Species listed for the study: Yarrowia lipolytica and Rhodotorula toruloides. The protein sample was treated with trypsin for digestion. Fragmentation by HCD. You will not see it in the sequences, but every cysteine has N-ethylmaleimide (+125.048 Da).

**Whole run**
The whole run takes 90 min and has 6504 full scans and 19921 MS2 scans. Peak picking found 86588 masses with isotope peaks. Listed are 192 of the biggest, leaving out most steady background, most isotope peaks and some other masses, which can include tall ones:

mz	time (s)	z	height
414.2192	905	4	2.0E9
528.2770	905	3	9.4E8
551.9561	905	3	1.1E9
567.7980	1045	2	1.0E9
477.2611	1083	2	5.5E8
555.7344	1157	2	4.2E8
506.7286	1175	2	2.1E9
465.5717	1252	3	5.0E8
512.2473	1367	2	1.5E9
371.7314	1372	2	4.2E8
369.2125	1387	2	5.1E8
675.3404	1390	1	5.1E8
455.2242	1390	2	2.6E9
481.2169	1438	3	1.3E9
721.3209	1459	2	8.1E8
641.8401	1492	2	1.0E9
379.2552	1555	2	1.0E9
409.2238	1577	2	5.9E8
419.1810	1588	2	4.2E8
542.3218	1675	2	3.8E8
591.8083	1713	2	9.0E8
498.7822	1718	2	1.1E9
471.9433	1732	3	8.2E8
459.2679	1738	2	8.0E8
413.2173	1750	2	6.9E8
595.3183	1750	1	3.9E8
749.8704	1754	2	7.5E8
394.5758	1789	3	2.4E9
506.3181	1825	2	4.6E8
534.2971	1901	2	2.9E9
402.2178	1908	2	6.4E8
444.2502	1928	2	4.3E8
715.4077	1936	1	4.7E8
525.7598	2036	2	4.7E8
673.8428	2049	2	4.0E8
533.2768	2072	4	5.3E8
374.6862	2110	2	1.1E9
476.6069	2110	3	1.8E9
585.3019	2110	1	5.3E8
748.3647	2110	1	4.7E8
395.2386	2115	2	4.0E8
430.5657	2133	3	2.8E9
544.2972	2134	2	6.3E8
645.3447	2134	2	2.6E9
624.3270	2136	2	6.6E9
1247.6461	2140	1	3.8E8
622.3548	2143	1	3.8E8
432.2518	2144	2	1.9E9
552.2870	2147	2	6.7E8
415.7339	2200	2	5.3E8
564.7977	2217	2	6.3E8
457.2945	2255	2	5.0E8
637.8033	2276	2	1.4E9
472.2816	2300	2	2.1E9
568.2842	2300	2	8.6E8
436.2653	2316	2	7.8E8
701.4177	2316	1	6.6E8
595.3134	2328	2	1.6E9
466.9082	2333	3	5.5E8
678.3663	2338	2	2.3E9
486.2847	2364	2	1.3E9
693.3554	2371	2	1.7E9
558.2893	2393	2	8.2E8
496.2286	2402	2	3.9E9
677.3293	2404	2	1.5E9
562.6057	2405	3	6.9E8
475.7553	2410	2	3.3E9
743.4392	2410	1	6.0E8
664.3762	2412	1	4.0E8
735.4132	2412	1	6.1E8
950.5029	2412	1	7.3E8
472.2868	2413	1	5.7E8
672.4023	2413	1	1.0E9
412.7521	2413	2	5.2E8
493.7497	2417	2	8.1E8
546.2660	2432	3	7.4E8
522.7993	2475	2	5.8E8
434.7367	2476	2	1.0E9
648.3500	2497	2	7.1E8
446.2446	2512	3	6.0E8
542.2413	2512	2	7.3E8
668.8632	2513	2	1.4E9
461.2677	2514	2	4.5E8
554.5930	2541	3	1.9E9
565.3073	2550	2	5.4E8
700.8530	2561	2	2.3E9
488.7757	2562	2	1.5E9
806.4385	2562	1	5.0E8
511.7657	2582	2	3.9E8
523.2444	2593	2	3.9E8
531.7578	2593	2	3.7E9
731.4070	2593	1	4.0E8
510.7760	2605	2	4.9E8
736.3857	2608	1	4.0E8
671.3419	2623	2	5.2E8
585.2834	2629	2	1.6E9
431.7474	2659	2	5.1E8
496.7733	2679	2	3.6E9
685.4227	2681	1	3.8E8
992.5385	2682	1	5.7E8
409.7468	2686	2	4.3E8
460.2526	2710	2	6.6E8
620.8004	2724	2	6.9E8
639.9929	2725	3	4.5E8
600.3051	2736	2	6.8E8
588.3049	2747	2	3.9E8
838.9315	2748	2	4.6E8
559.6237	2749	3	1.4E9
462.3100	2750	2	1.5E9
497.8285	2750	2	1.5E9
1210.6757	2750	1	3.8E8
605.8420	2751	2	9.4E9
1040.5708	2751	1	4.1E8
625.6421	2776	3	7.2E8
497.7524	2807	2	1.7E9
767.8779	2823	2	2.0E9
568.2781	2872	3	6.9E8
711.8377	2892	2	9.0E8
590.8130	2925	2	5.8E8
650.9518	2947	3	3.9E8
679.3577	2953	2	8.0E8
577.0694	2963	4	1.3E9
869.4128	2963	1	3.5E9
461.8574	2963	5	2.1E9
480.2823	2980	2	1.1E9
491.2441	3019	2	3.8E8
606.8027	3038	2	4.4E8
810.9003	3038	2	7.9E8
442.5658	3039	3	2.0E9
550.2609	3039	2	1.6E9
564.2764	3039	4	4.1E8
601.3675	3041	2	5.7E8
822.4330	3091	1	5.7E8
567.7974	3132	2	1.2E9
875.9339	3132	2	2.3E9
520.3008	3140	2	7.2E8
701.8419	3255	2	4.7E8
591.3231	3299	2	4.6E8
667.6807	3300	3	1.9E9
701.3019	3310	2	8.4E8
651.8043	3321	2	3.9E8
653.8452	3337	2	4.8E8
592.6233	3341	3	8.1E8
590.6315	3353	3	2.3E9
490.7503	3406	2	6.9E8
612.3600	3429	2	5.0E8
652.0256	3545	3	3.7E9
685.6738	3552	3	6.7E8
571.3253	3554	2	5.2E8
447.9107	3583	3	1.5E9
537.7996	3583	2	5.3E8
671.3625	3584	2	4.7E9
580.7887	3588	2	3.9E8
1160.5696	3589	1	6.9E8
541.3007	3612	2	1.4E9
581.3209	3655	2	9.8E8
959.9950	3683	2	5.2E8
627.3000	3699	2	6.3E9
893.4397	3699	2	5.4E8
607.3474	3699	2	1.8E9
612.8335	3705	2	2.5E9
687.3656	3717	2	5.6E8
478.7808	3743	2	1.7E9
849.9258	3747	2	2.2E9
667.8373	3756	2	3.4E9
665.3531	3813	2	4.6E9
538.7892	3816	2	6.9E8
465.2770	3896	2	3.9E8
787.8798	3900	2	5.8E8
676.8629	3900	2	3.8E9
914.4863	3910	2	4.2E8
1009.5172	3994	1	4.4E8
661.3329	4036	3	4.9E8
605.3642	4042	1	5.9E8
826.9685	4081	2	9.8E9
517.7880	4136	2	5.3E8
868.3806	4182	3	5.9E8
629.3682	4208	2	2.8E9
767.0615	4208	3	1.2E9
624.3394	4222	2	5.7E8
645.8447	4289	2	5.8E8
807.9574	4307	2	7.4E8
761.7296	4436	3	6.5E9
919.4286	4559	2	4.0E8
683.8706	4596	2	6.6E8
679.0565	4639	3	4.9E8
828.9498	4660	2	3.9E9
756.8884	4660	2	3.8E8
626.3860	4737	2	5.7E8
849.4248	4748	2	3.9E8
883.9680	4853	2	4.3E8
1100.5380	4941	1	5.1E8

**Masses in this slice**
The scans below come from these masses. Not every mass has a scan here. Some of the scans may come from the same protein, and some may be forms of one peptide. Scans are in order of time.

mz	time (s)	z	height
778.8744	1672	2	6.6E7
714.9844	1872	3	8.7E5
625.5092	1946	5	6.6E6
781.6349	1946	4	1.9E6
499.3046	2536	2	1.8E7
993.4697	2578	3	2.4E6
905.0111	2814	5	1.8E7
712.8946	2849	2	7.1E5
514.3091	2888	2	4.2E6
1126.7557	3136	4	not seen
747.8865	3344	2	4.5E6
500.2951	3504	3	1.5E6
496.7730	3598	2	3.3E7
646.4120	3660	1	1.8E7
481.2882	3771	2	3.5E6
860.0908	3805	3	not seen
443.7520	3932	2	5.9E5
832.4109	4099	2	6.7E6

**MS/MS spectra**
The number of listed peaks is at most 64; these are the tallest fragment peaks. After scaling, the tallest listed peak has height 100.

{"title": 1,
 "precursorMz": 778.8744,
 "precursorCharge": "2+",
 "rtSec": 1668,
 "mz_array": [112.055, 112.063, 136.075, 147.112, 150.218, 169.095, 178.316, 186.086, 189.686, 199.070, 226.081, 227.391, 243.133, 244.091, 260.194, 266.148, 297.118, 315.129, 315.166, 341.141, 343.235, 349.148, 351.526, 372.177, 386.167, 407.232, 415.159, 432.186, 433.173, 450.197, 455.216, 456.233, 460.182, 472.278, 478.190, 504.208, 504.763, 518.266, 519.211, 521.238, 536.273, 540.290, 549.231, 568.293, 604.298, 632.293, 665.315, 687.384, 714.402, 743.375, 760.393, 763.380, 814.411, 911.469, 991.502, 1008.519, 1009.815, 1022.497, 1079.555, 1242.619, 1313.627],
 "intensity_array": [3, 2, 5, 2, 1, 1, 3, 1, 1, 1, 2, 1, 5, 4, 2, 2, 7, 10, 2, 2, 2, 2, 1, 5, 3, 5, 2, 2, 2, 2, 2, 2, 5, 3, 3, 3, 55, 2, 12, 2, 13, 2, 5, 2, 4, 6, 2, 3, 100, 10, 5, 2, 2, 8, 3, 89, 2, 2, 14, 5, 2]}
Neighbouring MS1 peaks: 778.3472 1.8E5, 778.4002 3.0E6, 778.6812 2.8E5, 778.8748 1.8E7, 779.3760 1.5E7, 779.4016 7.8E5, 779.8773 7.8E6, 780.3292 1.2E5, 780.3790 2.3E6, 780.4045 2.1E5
Ion assignments: 518.266 [y4] | 743.375 [y6] | 814.411 [y7] | 911.469 [y8] | 456.233 [y8++] | 1008.519 [y9] | 504.763 [y9++] | 1079.555 [y10] | 1242.619 [y11] | 244.091 [b2] | 315.129 [b3] | 478.190 [b4] | 549.231 [b5] | 991.502 [y9-NH3] | 226.081 [b2-H2O] | 297.118 [b3-H2O] | 460.182 [b4-H2O] | 450.197 [a4] | 169.095 [int(AP)] | 186.086 [int(NA)] | 266.148 [int(APP)] | 349.148 [int(NAY)] | 136.075 [imm(Y)]
Possible sequences: {"ENAYAPPAPQQSQR": 0.99}

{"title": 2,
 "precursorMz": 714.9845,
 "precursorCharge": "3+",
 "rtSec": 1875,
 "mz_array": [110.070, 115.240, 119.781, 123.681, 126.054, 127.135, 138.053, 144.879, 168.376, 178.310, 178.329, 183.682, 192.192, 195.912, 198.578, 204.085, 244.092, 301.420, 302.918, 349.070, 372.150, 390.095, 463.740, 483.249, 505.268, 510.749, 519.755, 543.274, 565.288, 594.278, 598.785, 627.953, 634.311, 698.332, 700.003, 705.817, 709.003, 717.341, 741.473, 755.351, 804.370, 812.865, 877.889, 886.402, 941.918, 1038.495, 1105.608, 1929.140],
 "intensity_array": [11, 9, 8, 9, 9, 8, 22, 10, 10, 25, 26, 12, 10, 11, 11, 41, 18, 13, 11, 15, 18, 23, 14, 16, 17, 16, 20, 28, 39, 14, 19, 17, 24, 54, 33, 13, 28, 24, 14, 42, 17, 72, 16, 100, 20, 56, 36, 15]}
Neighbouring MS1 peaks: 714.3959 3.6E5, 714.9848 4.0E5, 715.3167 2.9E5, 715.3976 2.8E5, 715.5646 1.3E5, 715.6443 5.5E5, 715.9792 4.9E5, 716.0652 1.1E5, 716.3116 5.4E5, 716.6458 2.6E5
Ion assignments: 717.341 [y6] | 804.370 [y7] | 1038.495 [y9] | 519.755 [y9++] | 598.785 [y11++] | 634.311 [y12++] | 698.332 [y14++] | 755.351 [y15++] | 886.402 [y17++] | 244.092 [b3] | 372.150 [b4] | 812.865 [b17++] | 510.749 [y9-H2O++] | 877.889 [y17-NH3++] | 941.918 [y18-NH3++] | 110.070 [imm(H)]
Possible sequences: {"N(+0.98)GAQFDNGAASAPHSPTSQER": 0.98}

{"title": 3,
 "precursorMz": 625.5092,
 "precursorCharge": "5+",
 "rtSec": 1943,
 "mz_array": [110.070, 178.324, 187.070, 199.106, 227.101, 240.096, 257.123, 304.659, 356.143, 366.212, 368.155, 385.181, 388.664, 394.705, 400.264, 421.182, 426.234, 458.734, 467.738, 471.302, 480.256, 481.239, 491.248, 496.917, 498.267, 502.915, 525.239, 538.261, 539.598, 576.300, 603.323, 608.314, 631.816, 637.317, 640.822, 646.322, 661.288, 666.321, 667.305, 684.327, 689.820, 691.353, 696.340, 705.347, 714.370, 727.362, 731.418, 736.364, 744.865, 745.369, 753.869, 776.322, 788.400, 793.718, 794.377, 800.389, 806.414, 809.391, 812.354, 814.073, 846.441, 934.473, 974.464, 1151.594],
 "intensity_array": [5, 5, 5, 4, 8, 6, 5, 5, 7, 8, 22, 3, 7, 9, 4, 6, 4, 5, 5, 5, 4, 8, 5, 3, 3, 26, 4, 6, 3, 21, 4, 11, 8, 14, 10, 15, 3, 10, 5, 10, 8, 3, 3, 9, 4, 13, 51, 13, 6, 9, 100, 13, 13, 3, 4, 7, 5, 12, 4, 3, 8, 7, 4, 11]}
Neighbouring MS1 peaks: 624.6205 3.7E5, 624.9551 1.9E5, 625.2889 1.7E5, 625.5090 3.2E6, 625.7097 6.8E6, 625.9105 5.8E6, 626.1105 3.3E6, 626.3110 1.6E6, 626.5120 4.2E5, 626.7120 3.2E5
Ion assignments: 400.264 [y3] | 471.302 [y4] | 731.418 [y6] | 366.212 [y6++] | 846.441 [y7] | 1151.594 [y10] | 576.300 [y10++] | 640.822 [y11++] | 705.347 [y12++] | 753.869 [y13++] | 502.915 [y13+++] | 814.073 [y21+++] | 257.123 [b2] | 385.181 [b3] | 498.267 [b4] | 684.327 [b6] | 646.322 [b11++] | 745.369 [b13++] | 809.391 [b14++] | 631.816 [y11-H2O++] | 696.340 [y12-H2O++] | 744.865 [y13-H2O++] | 240.096 [b2-NH3] | 368.155 [b3-NH3] | 480.256 [b4-H2O] | 481.239 [b4-NH3] | 538.261 [b5-NH3] | 666.321 [b6-H2O] | 667.305 [b6-NH3] | 637.317 [b11-H2O++] | 736.364 [b13-H2O++] | 800.389 [b14-H2O++] | 187.070 [int(GE)] | 199.106 [int(PT)] | 227.101 [int(EP)] | 356.143 [int(PEE)] | 421.182 [int(PAHD)] | 608.314 [int(PPRQE)] | 661.288 [int(PEEPAH)] | 110.070 [imm(H)]
Possible sequences: {"QQQLGEPPRQEPTQPEEPAHDPYAPRK": 0.99}

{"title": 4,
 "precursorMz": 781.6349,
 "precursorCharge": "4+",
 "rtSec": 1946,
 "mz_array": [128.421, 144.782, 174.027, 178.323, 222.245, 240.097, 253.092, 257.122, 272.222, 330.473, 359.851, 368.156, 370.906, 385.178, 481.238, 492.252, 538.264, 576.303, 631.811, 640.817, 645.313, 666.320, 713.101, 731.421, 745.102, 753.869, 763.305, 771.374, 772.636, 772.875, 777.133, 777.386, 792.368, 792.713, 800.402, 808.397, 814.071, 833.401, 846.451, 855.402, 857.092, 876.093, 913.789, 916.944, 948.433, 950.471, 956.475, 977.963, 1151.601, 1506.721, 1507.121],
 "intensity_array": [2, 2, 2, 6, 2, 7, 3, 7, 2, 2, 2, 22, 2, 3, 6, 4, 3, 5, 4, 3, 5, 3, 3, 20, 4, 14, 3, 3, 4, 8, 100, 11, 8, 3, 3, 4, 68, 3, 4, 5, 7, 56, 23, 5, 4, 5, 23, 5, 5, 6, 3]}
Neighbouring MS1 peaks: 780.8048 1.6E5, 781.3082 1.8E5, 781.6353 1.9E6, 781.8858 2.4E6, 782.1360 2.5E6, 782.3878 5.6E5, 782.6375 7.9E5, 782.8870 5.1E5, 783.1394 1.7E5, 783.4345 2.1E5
The same neutral mass as scan 3, in a different charge state and at about the same time. Shared peaks include scan 3's b3, y6, y7, y10, y10++, y11++, y13++ and y21+++.
Ion assignments: 731.421 [y6] | 846.451 [y7] | 492.252 [y8++] | 1151.601 [y10] | 576.303 [y10++] | 640.817 [y11++] | 1506.721 [y13] | 753.869 [y13++] | 916.944 [y16++] | 814.071 [y21+++] | 857.092 [y22+++] | 876.093 [y23+++] | 913.789 [y24+++] | 956.475 [y25+++] | 257.122 [b2] | 385.178 [b3] | 631.811 [y11-H2O++] | 240.097 [b2-NH3] | 368.156 [b3-NH3] | 481.238 [b4-NH3] | 538.264 [b5-NH3] | 666.320 [b6-H2O] | 800.402 [b14-H2O++] | 977.963 [b17-H2O++] | 777.133 [precursor-H2O++++] | 777.386 [precursor-NH3++++] | 253.092 [int(HD)]
Possible sequences: {"QQQLGEPPRQEPTQPEEPAHDPYAPRK": 0.90}

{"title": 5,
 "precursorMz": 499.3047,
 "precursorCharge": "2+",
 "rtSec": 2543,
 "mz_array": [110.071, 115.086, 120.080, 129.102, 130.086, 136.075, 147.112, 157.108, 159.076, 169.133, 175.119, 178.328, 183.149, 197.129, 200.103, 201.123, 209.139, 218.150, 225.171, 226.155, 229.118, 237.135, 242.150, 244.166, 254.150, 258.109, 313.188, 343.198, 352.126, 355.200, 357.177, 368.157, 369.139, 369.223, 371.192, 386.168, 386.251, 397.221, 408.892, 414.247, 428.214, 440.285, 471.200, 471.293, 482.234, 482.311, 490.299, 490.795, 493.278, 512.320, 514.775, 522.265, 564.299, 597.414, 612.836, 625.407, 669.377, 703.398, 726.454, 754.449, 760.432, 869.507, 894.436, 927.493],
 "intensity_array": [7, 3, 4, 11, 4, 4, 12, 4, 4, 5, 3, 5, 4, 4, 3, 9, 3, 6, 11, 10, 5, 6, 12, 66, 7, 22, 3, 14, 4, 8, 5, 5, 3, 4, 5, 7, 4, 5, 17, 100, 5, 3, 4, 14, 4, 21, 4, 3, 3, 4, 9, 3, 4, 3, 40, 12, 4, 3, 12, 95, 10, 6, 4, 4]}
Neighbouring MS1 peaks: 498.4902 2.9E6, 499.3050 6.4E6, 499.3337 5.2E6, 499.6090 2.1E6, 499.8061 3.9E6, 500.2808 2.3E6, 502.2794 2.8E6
Ion assignments: 147.112 [y1] | 244.166 [y2] | 512.320 [b4] | 625.407 [b5] | 754.449 [b6] | 129.102 [y1-H2O] | 130.086 [y1-NH3] | 226.155 [y2-H2O] | 355.200 [y3-H2O] | 597.414 [a5] | 726.454 [a6] | 490.299 [precursor-H2O++] | 490.795 [precursor-NH3++]
Possible sequences: {"RIELLEPK": 0.90}

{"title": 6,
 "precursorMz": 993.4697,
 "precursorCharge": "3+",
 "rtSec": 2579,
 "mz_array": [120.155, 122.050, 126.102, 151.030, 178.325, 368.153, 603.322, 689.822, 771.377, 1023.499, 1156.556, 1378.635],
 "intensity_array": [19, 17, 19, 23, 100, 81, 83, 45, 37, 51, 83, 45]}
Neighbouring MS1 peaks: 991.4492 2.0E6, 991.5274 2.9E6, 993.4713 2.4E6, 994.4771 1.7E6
Ion assignments: 603.322 [y5] | 1023.499 [y9] | 1378.635 [y12] | 689.822 [y12++] | 1156.556 [y20++] | 368.153 [b3]
Possible sequences: {"(-17.03)-QQQLGEPPRQEPTQPEEPAHDPYAPR": 0.60}

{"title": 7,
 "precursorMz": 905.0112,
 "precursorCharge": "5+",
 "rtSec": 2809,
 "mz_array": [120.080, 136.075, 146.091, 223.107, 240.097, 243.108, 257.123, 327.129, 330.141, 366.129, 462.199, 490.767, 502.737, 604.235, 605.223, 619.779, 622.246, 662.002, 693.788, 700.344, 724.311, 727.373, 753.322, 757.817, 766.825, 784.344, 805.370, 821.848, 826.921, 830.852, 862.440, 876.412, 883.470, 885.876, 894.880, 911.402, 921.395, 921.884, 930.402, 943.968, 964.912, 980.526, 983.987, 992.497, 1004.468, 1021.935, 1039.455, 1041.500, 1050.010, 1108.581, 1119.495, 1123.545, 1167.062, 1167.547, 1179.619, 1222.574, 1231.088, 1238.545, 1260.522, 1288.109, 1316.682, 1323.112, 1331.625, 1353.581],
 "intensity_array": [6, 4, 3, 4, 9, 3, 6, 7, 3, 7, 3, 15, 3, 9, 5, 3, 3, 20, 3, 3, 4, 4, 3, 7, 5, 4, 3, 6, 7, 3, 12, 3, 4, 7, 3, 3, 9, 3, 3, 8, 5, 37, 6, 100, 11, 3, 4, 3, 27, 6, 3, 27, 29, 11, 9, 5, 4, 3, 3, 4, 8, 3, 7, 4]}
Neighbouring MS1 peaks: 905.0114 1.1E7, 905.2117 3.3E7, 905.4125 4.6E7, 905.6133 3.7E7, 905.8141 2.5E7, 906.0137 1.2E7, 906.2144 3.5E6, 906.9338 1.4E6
Ion assignments: 883.470 [y7] | 980.526 [y8] | 490.767 [y8++] | 1108.581 [y9] | 1179.619 [y10] | 1316.682 [y11] | 727.373 [y12++] | 826.921 [y14++] | 862.440 [y15++] | 943.968 [y16++] | 992.497 [y17++] | 662.002 [y17+++] | 1050.010 [y18++] | 700.344 [y18+++] | 1123.545 [y19++] | 1167.062 [y20++] | 1231.088 [y21++] | 1288.109 [y22++] | 1331.625 [y23++] | 257.123 [b2] | 622.246 [b5] | 766.825 [b13++] | 830.852 [b14++] | 894.880 [b15++] | 930.402 [b16++] | 983.987 [y17-NH3++] | 1041.500 [y18-NH3++] | 1222.574 [y21-NH3++] | 1323.112 [y23-NH3++] | 240.097 [b2-NH3] | 327.129 [b3-NH3] | 604.235 [b5-H2O] | 605.223 [b5-NH3] | 693.788 [b12-H2O++] | 757.817 [b13-H2O++] | 821.848 [b14-H2O++] | 885.876 [b15-H2O++] | 921.395 [b16-H2O++] | 921.884 [b16-NH3++] | 964.912 [b17-H2O++] | 1021.935 [b18-H2O++] | 1260.522 [b22-H2O++] | 243.108 [int(NQ)] | 330.141 [int(SNQ)] | 366.129 [int(SYD)] | 120.080 [imm(F)] | 136.075 [imm(Y)]
Possible sequences: {"QQSYDPFGTHDQQQQASNQSFDPYAAQHHAQPPQQQVQR": 0.99}

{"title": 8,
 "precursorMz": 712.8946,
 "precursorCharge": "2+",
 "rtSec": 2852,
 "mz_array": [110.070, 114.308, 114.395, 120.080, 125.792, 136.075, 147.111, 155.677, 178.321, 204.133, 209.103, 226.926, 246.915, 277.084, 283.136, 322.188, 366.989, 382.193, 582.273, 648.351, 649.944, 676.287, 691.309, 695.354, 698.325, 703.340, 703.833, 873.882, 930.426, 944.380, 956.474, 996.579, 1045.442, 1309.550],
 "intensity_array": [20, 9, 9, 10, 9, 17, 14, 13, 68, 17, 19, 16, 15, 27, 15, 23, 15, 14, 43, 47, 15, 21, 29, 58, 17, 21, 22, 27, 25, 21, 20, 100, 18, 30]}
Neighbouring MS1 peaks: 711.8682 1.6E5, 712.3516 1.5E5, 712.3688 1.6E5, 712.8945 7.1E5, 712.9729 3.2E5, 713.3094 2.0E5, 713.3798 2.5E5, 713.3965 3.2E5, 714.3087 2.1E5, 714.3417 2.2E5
Ion assignments: none made
Possible sequences: not identified

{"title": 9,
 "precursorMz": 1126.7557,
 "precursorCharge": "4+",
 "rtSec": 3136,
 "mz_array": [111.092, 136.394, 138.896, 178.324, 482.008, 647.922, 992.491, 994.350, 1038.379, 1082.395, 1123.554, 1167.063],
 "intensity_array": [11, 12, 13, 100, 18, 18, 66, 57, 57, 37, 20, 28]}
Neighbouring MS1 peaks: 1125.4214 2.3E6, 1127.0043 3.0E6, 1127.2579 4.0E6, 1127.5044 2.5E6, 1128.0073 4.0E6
Relative to scan 7, the neutral mass is about 17.03 Da lighter. The peaks in common include that scan's y17++, y19++ and y20++.
Ion assignments: 992.491 [y17++] | 1123.554 [y19++] | 1167.063 [y20++]
Possible sequences: {"(-17.03)-QQSYDPFGTHDQQQQASNQSFDPYAAQHHAQPPQQQVQR": 0.60}

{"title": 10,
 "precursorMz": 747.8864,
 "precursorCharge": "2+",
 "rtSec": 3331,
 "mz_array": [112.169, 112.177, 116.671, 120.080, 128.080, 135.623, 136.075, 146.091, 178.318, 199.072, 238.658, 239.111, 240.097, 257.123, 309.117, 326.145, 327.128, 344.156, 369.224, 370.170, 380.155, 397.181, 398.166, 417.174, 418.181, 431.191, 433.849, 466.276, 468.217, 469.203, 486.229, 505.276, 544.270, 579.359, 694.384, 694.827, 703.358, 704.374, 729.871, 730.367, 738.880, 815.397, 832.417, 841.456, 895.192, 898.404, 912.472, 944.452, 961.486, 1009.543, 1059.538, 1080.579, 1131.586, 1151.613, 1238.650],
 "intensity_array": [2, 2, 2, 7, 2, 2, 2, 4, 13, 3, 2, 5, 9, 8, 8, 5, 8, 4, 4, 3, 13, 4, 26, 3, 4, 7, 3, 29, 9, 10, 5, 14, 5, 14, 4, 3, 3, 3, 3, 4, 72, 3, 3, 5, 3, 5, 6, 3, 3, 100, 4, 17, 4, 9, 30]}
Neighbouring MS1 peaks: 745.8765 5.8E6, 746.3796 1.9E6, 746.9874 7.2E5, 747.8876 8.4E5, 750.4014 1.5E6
Ion assignments: 369.224 [y3] | 466.276 [y4] | 579.359 [y5] | 694.384 [y6] | 841.456 [y7] | 1009.543 [y9] | 505.276 [y9++] | 1080.579 [y10] | 1151.613 [y11] | 1238.650 [y12] | 257.123 [b2] | 344.156 [b3] | 486.229 [b5] | 239.111 [b2-H2O] | 240.097 [b2-NH3] | 326.145 [b3-H2O] | 327.128 [b3-NH3] | 397.181 [b4-H2O] | 398.166 [b4-NH3] | 468.217 [b5-H2O] | 469.203 [b5-NH3] | 898.404 [b9-H2O] | 738.880 [precursor-H2O++] | 431.191 [int(PAFD)] | 120.080 [imm(F)]
Possible sequences: {"QQSAAPAFDLPPPR": 0.99}

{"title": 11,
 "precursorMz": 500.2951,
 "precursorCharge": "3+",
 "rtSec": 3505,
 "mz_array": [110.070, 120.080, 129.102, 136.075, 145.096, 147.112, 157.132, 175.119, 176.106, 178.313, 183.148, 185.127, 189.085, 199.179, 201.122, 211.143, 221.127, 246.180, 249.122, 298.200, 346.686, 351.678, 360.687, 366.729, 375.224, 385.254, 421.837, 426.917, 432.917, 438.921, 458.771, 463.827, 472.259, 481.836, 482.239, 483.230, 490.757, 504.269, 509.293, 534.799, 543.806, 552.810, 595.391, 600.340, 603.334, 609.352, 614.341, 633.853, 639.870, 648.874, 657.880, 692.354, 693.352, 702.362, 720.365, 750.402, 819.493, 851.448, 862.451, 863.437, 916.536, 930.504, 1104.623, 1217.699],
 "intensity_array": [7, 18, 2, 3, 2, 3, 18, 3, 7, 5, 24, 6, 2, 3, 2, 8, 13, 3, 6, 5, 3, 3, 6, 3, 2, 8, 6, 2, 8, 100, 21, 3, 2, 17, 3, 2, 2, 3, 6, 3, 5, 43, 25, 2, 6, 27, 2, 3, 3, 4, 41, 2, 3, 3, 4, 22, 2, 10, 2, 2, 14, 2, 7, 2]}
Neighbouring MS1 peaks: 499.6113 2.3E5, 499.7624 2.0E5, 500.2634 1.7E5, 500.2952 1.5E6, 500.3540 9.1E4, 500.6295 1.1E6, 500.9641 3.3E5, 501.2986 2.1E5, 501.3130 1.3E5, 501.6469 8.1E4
Ion assignments: 175.119 [y1] | 385.254 [y3] | 595.391 [y5] | 298.200 [y5++] | 366.729 [y6++] | 916.536 [y8] | 458.771 [y8++] | 509.293 [y9++] | 1104.623 [y10] | 552.810 [y10++] | 1217.699 [y11] | 609.352 [y11++] | 657.880 [y12++] | 438.921 [y12+++] | 185.127 [b2] | 543.806 [y10-H2O++] | 648.874 [y12-H2O++] | 157.132 [a2] | 183.148 [int(LP-CO)] | 189.085 [int(ST)] | 201.122 [int(LS)] | 211.143 [int(LP)] | 110.070 [imm(H)]
Possible sequences: {"ALPLSTPSHPLPIR": 0.99}

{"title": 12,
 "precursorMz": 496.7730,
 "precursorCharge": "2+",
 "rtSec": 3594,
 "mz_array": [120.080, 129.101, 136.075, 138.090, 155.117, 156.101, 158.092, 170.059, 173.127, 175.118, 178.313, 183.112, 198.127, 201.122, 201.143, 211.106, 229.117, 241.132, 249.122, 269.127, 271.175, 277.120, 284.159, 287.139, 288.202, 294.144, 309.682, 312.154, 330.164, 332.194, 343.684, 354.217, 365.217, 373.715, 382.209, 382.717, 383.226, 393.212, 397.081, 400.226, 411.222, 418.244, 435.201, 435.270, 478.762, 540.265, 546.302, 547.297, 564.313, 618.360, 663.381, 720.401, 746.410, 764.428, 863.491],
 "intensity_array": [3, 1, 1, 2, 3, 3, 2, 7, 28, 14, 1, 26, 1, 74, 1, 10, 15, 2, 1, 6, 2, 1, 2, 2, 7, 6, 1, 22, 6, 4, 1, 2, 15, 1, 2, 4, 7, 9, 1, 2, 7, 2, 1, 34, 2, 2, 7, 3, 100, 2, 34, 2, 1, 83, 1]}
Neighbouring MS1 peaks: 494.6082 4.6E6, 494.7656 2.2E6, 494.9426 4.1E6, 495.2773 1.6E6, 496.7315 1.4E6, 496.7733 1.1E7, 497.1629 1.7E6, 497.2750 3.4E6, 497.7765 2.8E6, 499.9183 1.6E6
Ion assignments: 175.118 [y1] | 288.202 [y2] | 435.270 [y3] | 564.313 [y4] | 663.381 [y5] | 332.194 [y5++] | 764.428 [y6] | 382.717 [y6++] | 863.491 [y7] | 229.117 [b2] | 330.164 [b3] | 158.092 [y1-NH3] | 271.175 [y2-NH3] | 418.244 [y3-NH3] | 546.302 [y4-H2O] | 746.410 [y6-H2O] | 373.715 [y6-H2O++] | 211.106 [b2-H2O] | 312.154 [b3-H2O] | 411.222 [b4-H2O] | 540.265 [b5-H2O] | 201.122 [a2] | 249.122 [int(EF-CO)] | 277.120 [int(EF)] | 120.080 [imm(F)]
Possible sequences: {"EVTVEFLR": 0.99}

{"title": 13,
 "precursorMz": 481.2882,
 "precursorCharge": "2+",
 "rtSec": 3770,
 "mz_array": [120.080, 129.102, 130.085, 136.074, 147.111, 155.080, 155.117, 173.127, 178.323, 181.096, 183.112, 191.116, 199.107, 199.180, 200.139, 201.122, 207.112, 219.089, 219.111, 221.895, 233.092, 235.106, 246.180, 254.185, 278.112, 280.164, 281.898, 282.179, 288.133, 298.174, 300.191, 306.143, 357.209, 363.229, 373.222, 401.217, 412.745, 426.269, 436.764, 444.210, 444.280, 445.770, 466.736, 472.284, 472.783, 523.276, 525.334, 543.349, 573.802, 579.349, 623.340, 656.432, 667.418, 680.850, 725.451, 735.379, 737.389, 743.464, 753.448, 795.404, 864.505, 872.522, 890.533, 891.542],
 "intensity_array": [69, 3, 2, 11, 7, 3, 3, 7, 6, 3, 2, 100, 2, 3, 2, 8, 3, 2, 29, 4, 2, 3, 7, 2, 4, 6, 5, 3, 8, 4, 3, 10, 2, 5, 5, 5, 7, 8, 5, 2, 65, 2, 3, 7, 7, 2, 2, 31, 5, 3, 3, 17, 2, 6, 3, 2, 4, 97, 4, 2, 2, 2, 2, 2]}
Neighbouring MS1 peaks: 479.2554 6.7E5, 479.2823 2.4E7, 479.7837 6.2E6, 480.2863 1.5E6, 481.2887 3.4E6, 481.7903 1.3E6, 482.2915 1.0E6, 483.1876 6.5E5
Ion assignments: 147.111 [y1] | 246.180 [y2] | 444.280 [y4] | 543.349 [y5] | 656.432 [y6] | 743.464 [y7] | 890.533 [y8] | 445.770 [y8++] | 219.111 [b2] | 306.143 [b3] | 129.102 [y1-H2O] | 130.085 [y1-NH3] | 426.269 [y4-H2O] | 525.334 [y5-H2O] | 725.451 [y7-H2O] | 363.229 [y7-H2O++] | 872.522 [y8-H2O] | 436.764 [y8-H2O++] | 288.133 [b3-H2O] | 401.217 [b4-H2O] | 191.116 [a2] | 472.284 [precursor-H2O++] | 173.127 [int(SL-CO)] | 181.096 [int(PT-H2O)] | 183.112 [int(SL-H2O)] | 199.107 [int(PT)] | 201.122 [int(SL)] | 207.112 [int(FS-CO)] | 235.106 [int(FS)] | 280.164 [int(VPT-H2O)] | 282.179 [int(SLV-H2O)] | 298.174 [int(VPT)] | 300.191 [int(SLV)] | 120.080 [imm(F)] | 472.783 [precursor-H2O++ M+1] | 891.542 [y8 M+1]
Possible sequences: {"AFSLVPTVK": 0.99}

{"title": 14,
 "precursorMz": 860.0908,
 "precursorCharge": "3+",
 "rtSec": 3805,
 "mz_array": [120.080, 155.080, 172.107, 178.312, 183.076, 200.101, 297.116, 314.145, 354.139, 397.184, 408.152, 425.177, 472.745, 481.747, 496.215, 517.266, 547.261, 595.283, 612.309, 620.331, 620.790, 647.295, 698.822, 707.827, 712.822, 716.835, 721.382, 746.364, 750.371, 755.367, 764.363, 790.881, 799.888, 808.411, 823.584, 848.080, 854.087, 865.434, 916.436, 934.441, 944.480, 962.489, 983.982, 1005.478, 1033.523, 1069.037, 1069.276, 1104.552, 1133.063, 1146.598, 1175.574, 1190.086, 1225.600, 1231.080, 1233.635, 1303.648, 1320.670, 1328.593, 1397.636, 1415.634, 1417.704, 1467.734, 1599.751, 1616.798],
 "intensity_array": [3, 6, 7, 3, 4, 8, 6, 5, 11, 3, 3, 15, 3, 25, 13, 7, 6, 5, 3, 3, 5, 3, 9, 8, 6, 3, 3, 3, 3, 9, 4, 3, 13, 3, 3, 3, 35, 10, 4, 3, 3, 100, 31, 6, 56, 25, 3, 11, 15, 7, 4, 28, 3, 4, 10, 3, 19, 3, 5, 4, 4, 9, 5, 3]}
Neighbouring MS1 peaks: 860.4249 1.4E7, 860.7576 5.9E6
Ion assignments: 620.331 [y6] | 721.382 [y7] | 808.411 [y8] | 865.434 [y9] | 962.489 [y10] | 481.747 [y10++] | 1033.523 [y11] | 517.266 [y11++] | 1146.598 [y12] | 1233.635 [y13] | 1320.670 [y14] | 1467.734 [y15] | 983.982 [y20++] | 1069.037 [y22++] | 1104.552 [y23++] | 1133.063 [y24++] | 1190.086 [y25++] | 1225.600 [y26++] | 200.101 [b2] | 314.145 [b3] | 612.309 [b7] | 716.835 [b15++] | 944.480 [y10-H2O] | 472.745 [y10-H2O++] | 1303.648 [y14-NH3] | 183.076 [b2-NH3] | 297.116 [b3-NH3] | 354.139 [b4-NH3] | 425.177 [b5-NH3] | 496.215 [b6-NH3] | 595.283 [b7-NH3] | 547.261 [b12-H2O++] | 620.790 [b13-H2O++] | 1328.593 [b14-NH3] | 1415.634 [b15-NH3] | 707.827 [b15-H2O++] | 764.363 [b16-H2O++] | 1599.751 [b17-NH3] | 799.888 [b17-H2O++] | 172.107 [a2] | 854.087 [precursor-H2O+++] | 155.080 [int(PG)] | 120.080 [imm(F)]
Possible sequences: {"QANGAAVGAFSHFSSIAPGSTSGTLSR": 0.99}

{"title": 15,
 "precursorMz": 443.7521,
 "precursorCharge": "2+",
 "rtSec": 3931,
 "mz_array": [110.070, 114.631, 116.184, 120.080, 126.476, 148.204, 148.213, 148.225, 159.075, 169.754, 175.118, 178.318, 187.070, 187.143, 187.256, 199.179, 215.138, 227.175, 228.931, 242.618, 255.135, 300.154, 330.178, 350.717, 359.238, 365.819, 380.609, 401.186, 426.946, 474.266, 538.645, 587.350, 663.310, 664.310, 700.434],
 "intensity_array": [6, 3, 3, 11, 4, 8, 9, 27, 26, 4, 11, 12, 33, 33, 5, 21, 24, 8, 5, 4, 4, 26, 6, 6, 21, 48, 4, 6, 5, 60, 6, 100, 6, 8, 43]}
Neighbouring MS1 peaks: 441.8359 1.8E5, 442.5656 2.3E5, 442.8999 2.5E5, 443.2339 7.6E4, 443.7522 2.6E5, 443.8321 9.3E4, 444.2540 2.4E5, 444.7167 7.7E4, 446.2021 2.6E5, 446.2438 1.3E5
Ion assignments: 175.118 [y1] | 359.238 [y3] | 474.266 [y4] | 587.350 [y5] | 700.434 [y6] | 350.717 [y6++] | 187.070 [b2] | 300.154 [b3] | 159.075 [a2] | 199.179 [int(LL-CO)] | 227.175 [int(LL)]
Possible sequences: {"DALLDALR": 0.98}

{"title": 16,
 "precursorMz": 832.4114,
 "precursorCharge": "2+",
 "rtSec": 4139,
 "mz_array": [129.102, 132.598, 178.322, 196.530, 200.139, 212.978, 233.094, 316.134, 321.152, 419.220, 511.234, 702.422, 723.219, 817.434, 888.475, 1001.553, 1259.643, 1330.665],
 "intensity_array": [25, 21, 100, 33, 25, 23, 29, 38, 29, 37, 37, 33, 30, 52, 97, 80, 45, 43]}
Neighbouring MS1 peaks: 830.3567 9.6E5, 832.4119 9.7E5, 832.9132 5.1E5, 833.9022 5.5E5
Ion assignments: 419.220 [y4] | 702.422 [y7] | 817.434 [y8] | 888.475 [y9] | 1001.553 [y10] | 1259.643 [y12] | 1330.665 [y13] | 233.094 [b2] | 129.102 [y1-H2O] | 316.134 [b3-H2O]
Possible sequences: {"MTTAEELADLGIANSK": 0.99}

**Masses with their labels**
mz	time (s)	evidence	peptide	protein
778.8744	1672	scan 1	ENAYAPPAPQQSQR	Protein transport protein sec16 (A0A0K3CCZ0)
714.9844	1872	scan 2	N(+0.98)GAQFDNGAASAPHSPTSQER	Protein transport protein sec16 (A0A0K3CCZ0)
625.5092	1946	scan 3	QQQLGEPPRQEPTQPEEPAHDPYAPRK	Protein transport protein sec16 (A0A0K3CCZ0)
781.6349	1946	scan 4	QQQLGEPPRQEPTQPEEPAHDPYAPRK	Protein transport protein sec16 (A0A0K3CCZ0)
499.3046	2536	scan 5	RIELLEPK	Glycosyl transferase (A0A0K3CF00)
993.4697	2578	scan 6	(-17.03)-QQQLGEPPRQEPTQPEEPAHDPYAPR (uncertain)	Protein transport protein sec16 (A0A0K3CCZ0), if the peptide is right
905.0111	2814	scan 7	QQSYDPFGTHDQQQQASNQSFDPYAAQHHAQPPQQQVQR	Protein transport protein sec16 (A0A0K3CCZ0)
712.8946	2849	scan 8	no label	-
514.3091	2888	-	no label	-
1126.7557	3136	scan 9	(-17.03)-QQSYDPFGTHDQQQQASNQSFDPYAAQHHAQPPQQQVQR (uncertain)	Protein transport protein sec16 (A0A0K3CCZ0), if the peptide is right
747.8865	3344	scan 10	QQSAAPAFDLPPPR	Protein transport protein sec16 (A0A0K3CCZ0)
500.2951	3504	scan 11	ALPLSTPSHPLPIR	BY PROTMAP: gi|342321065|gb|EGU13003.1| Proteophosphoglycan ppg4 [Rhodotorula glutinis ATCC 204091] (A0A0K3CJ11)
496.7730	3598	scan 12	EVTVEFLR	Protein transport protein sec16 (A0A0K3CCZ0)
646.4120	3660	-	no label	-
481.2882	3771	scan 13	AFSLVPTVK	Protein transport protein sec16 (A0A0K3CCZ0)
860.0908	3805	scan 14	QANGAAVGAFSHFSSIAPGSTSGTLSR	Protein transport protein sec16 (A0A0K3CCZ0)
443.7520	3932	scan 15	DALLDALR	BY PROTMAP: gi|342321065|gb|EGU13003.1| Proteophosphoglycan ppg4 [Rhodotorula glutinis ATCC 204091] (A0A0K3CJ11)
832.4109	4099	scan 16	MTTAEELADLGIANSK	Protein transport protein sec16 (A0A0K3CCZ0)

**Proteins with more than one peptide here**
- Scans 1, 2, 3, 4, 7, 10, 12, 13, 14 and 16: 9 peptides of Protein transport protein sec16 (FGENESH: predicted gene_6.397, A0A0K3CCZ0). These scans cover residues 390-428, 524-550, 698-711, 1238-1251, 1528-1535, 1588-1608, 1705-1713, 1837-1863 and 2034-2049 of its 2264 residues. Scans 6 and 9 may belong here too.
- Scans 11 and 15: 2 peptides of BY PROTMAP: gi|342321065|gb|EGU13003.1| Proteophosphoglycan ppg4 [Rhodotorula glutinis ATCC 204091] (FGENESH: predicted gene_5.587, A0A0K3CJ11). These scans cover residues 499-512 and 2157-2164 of its 2510 residues.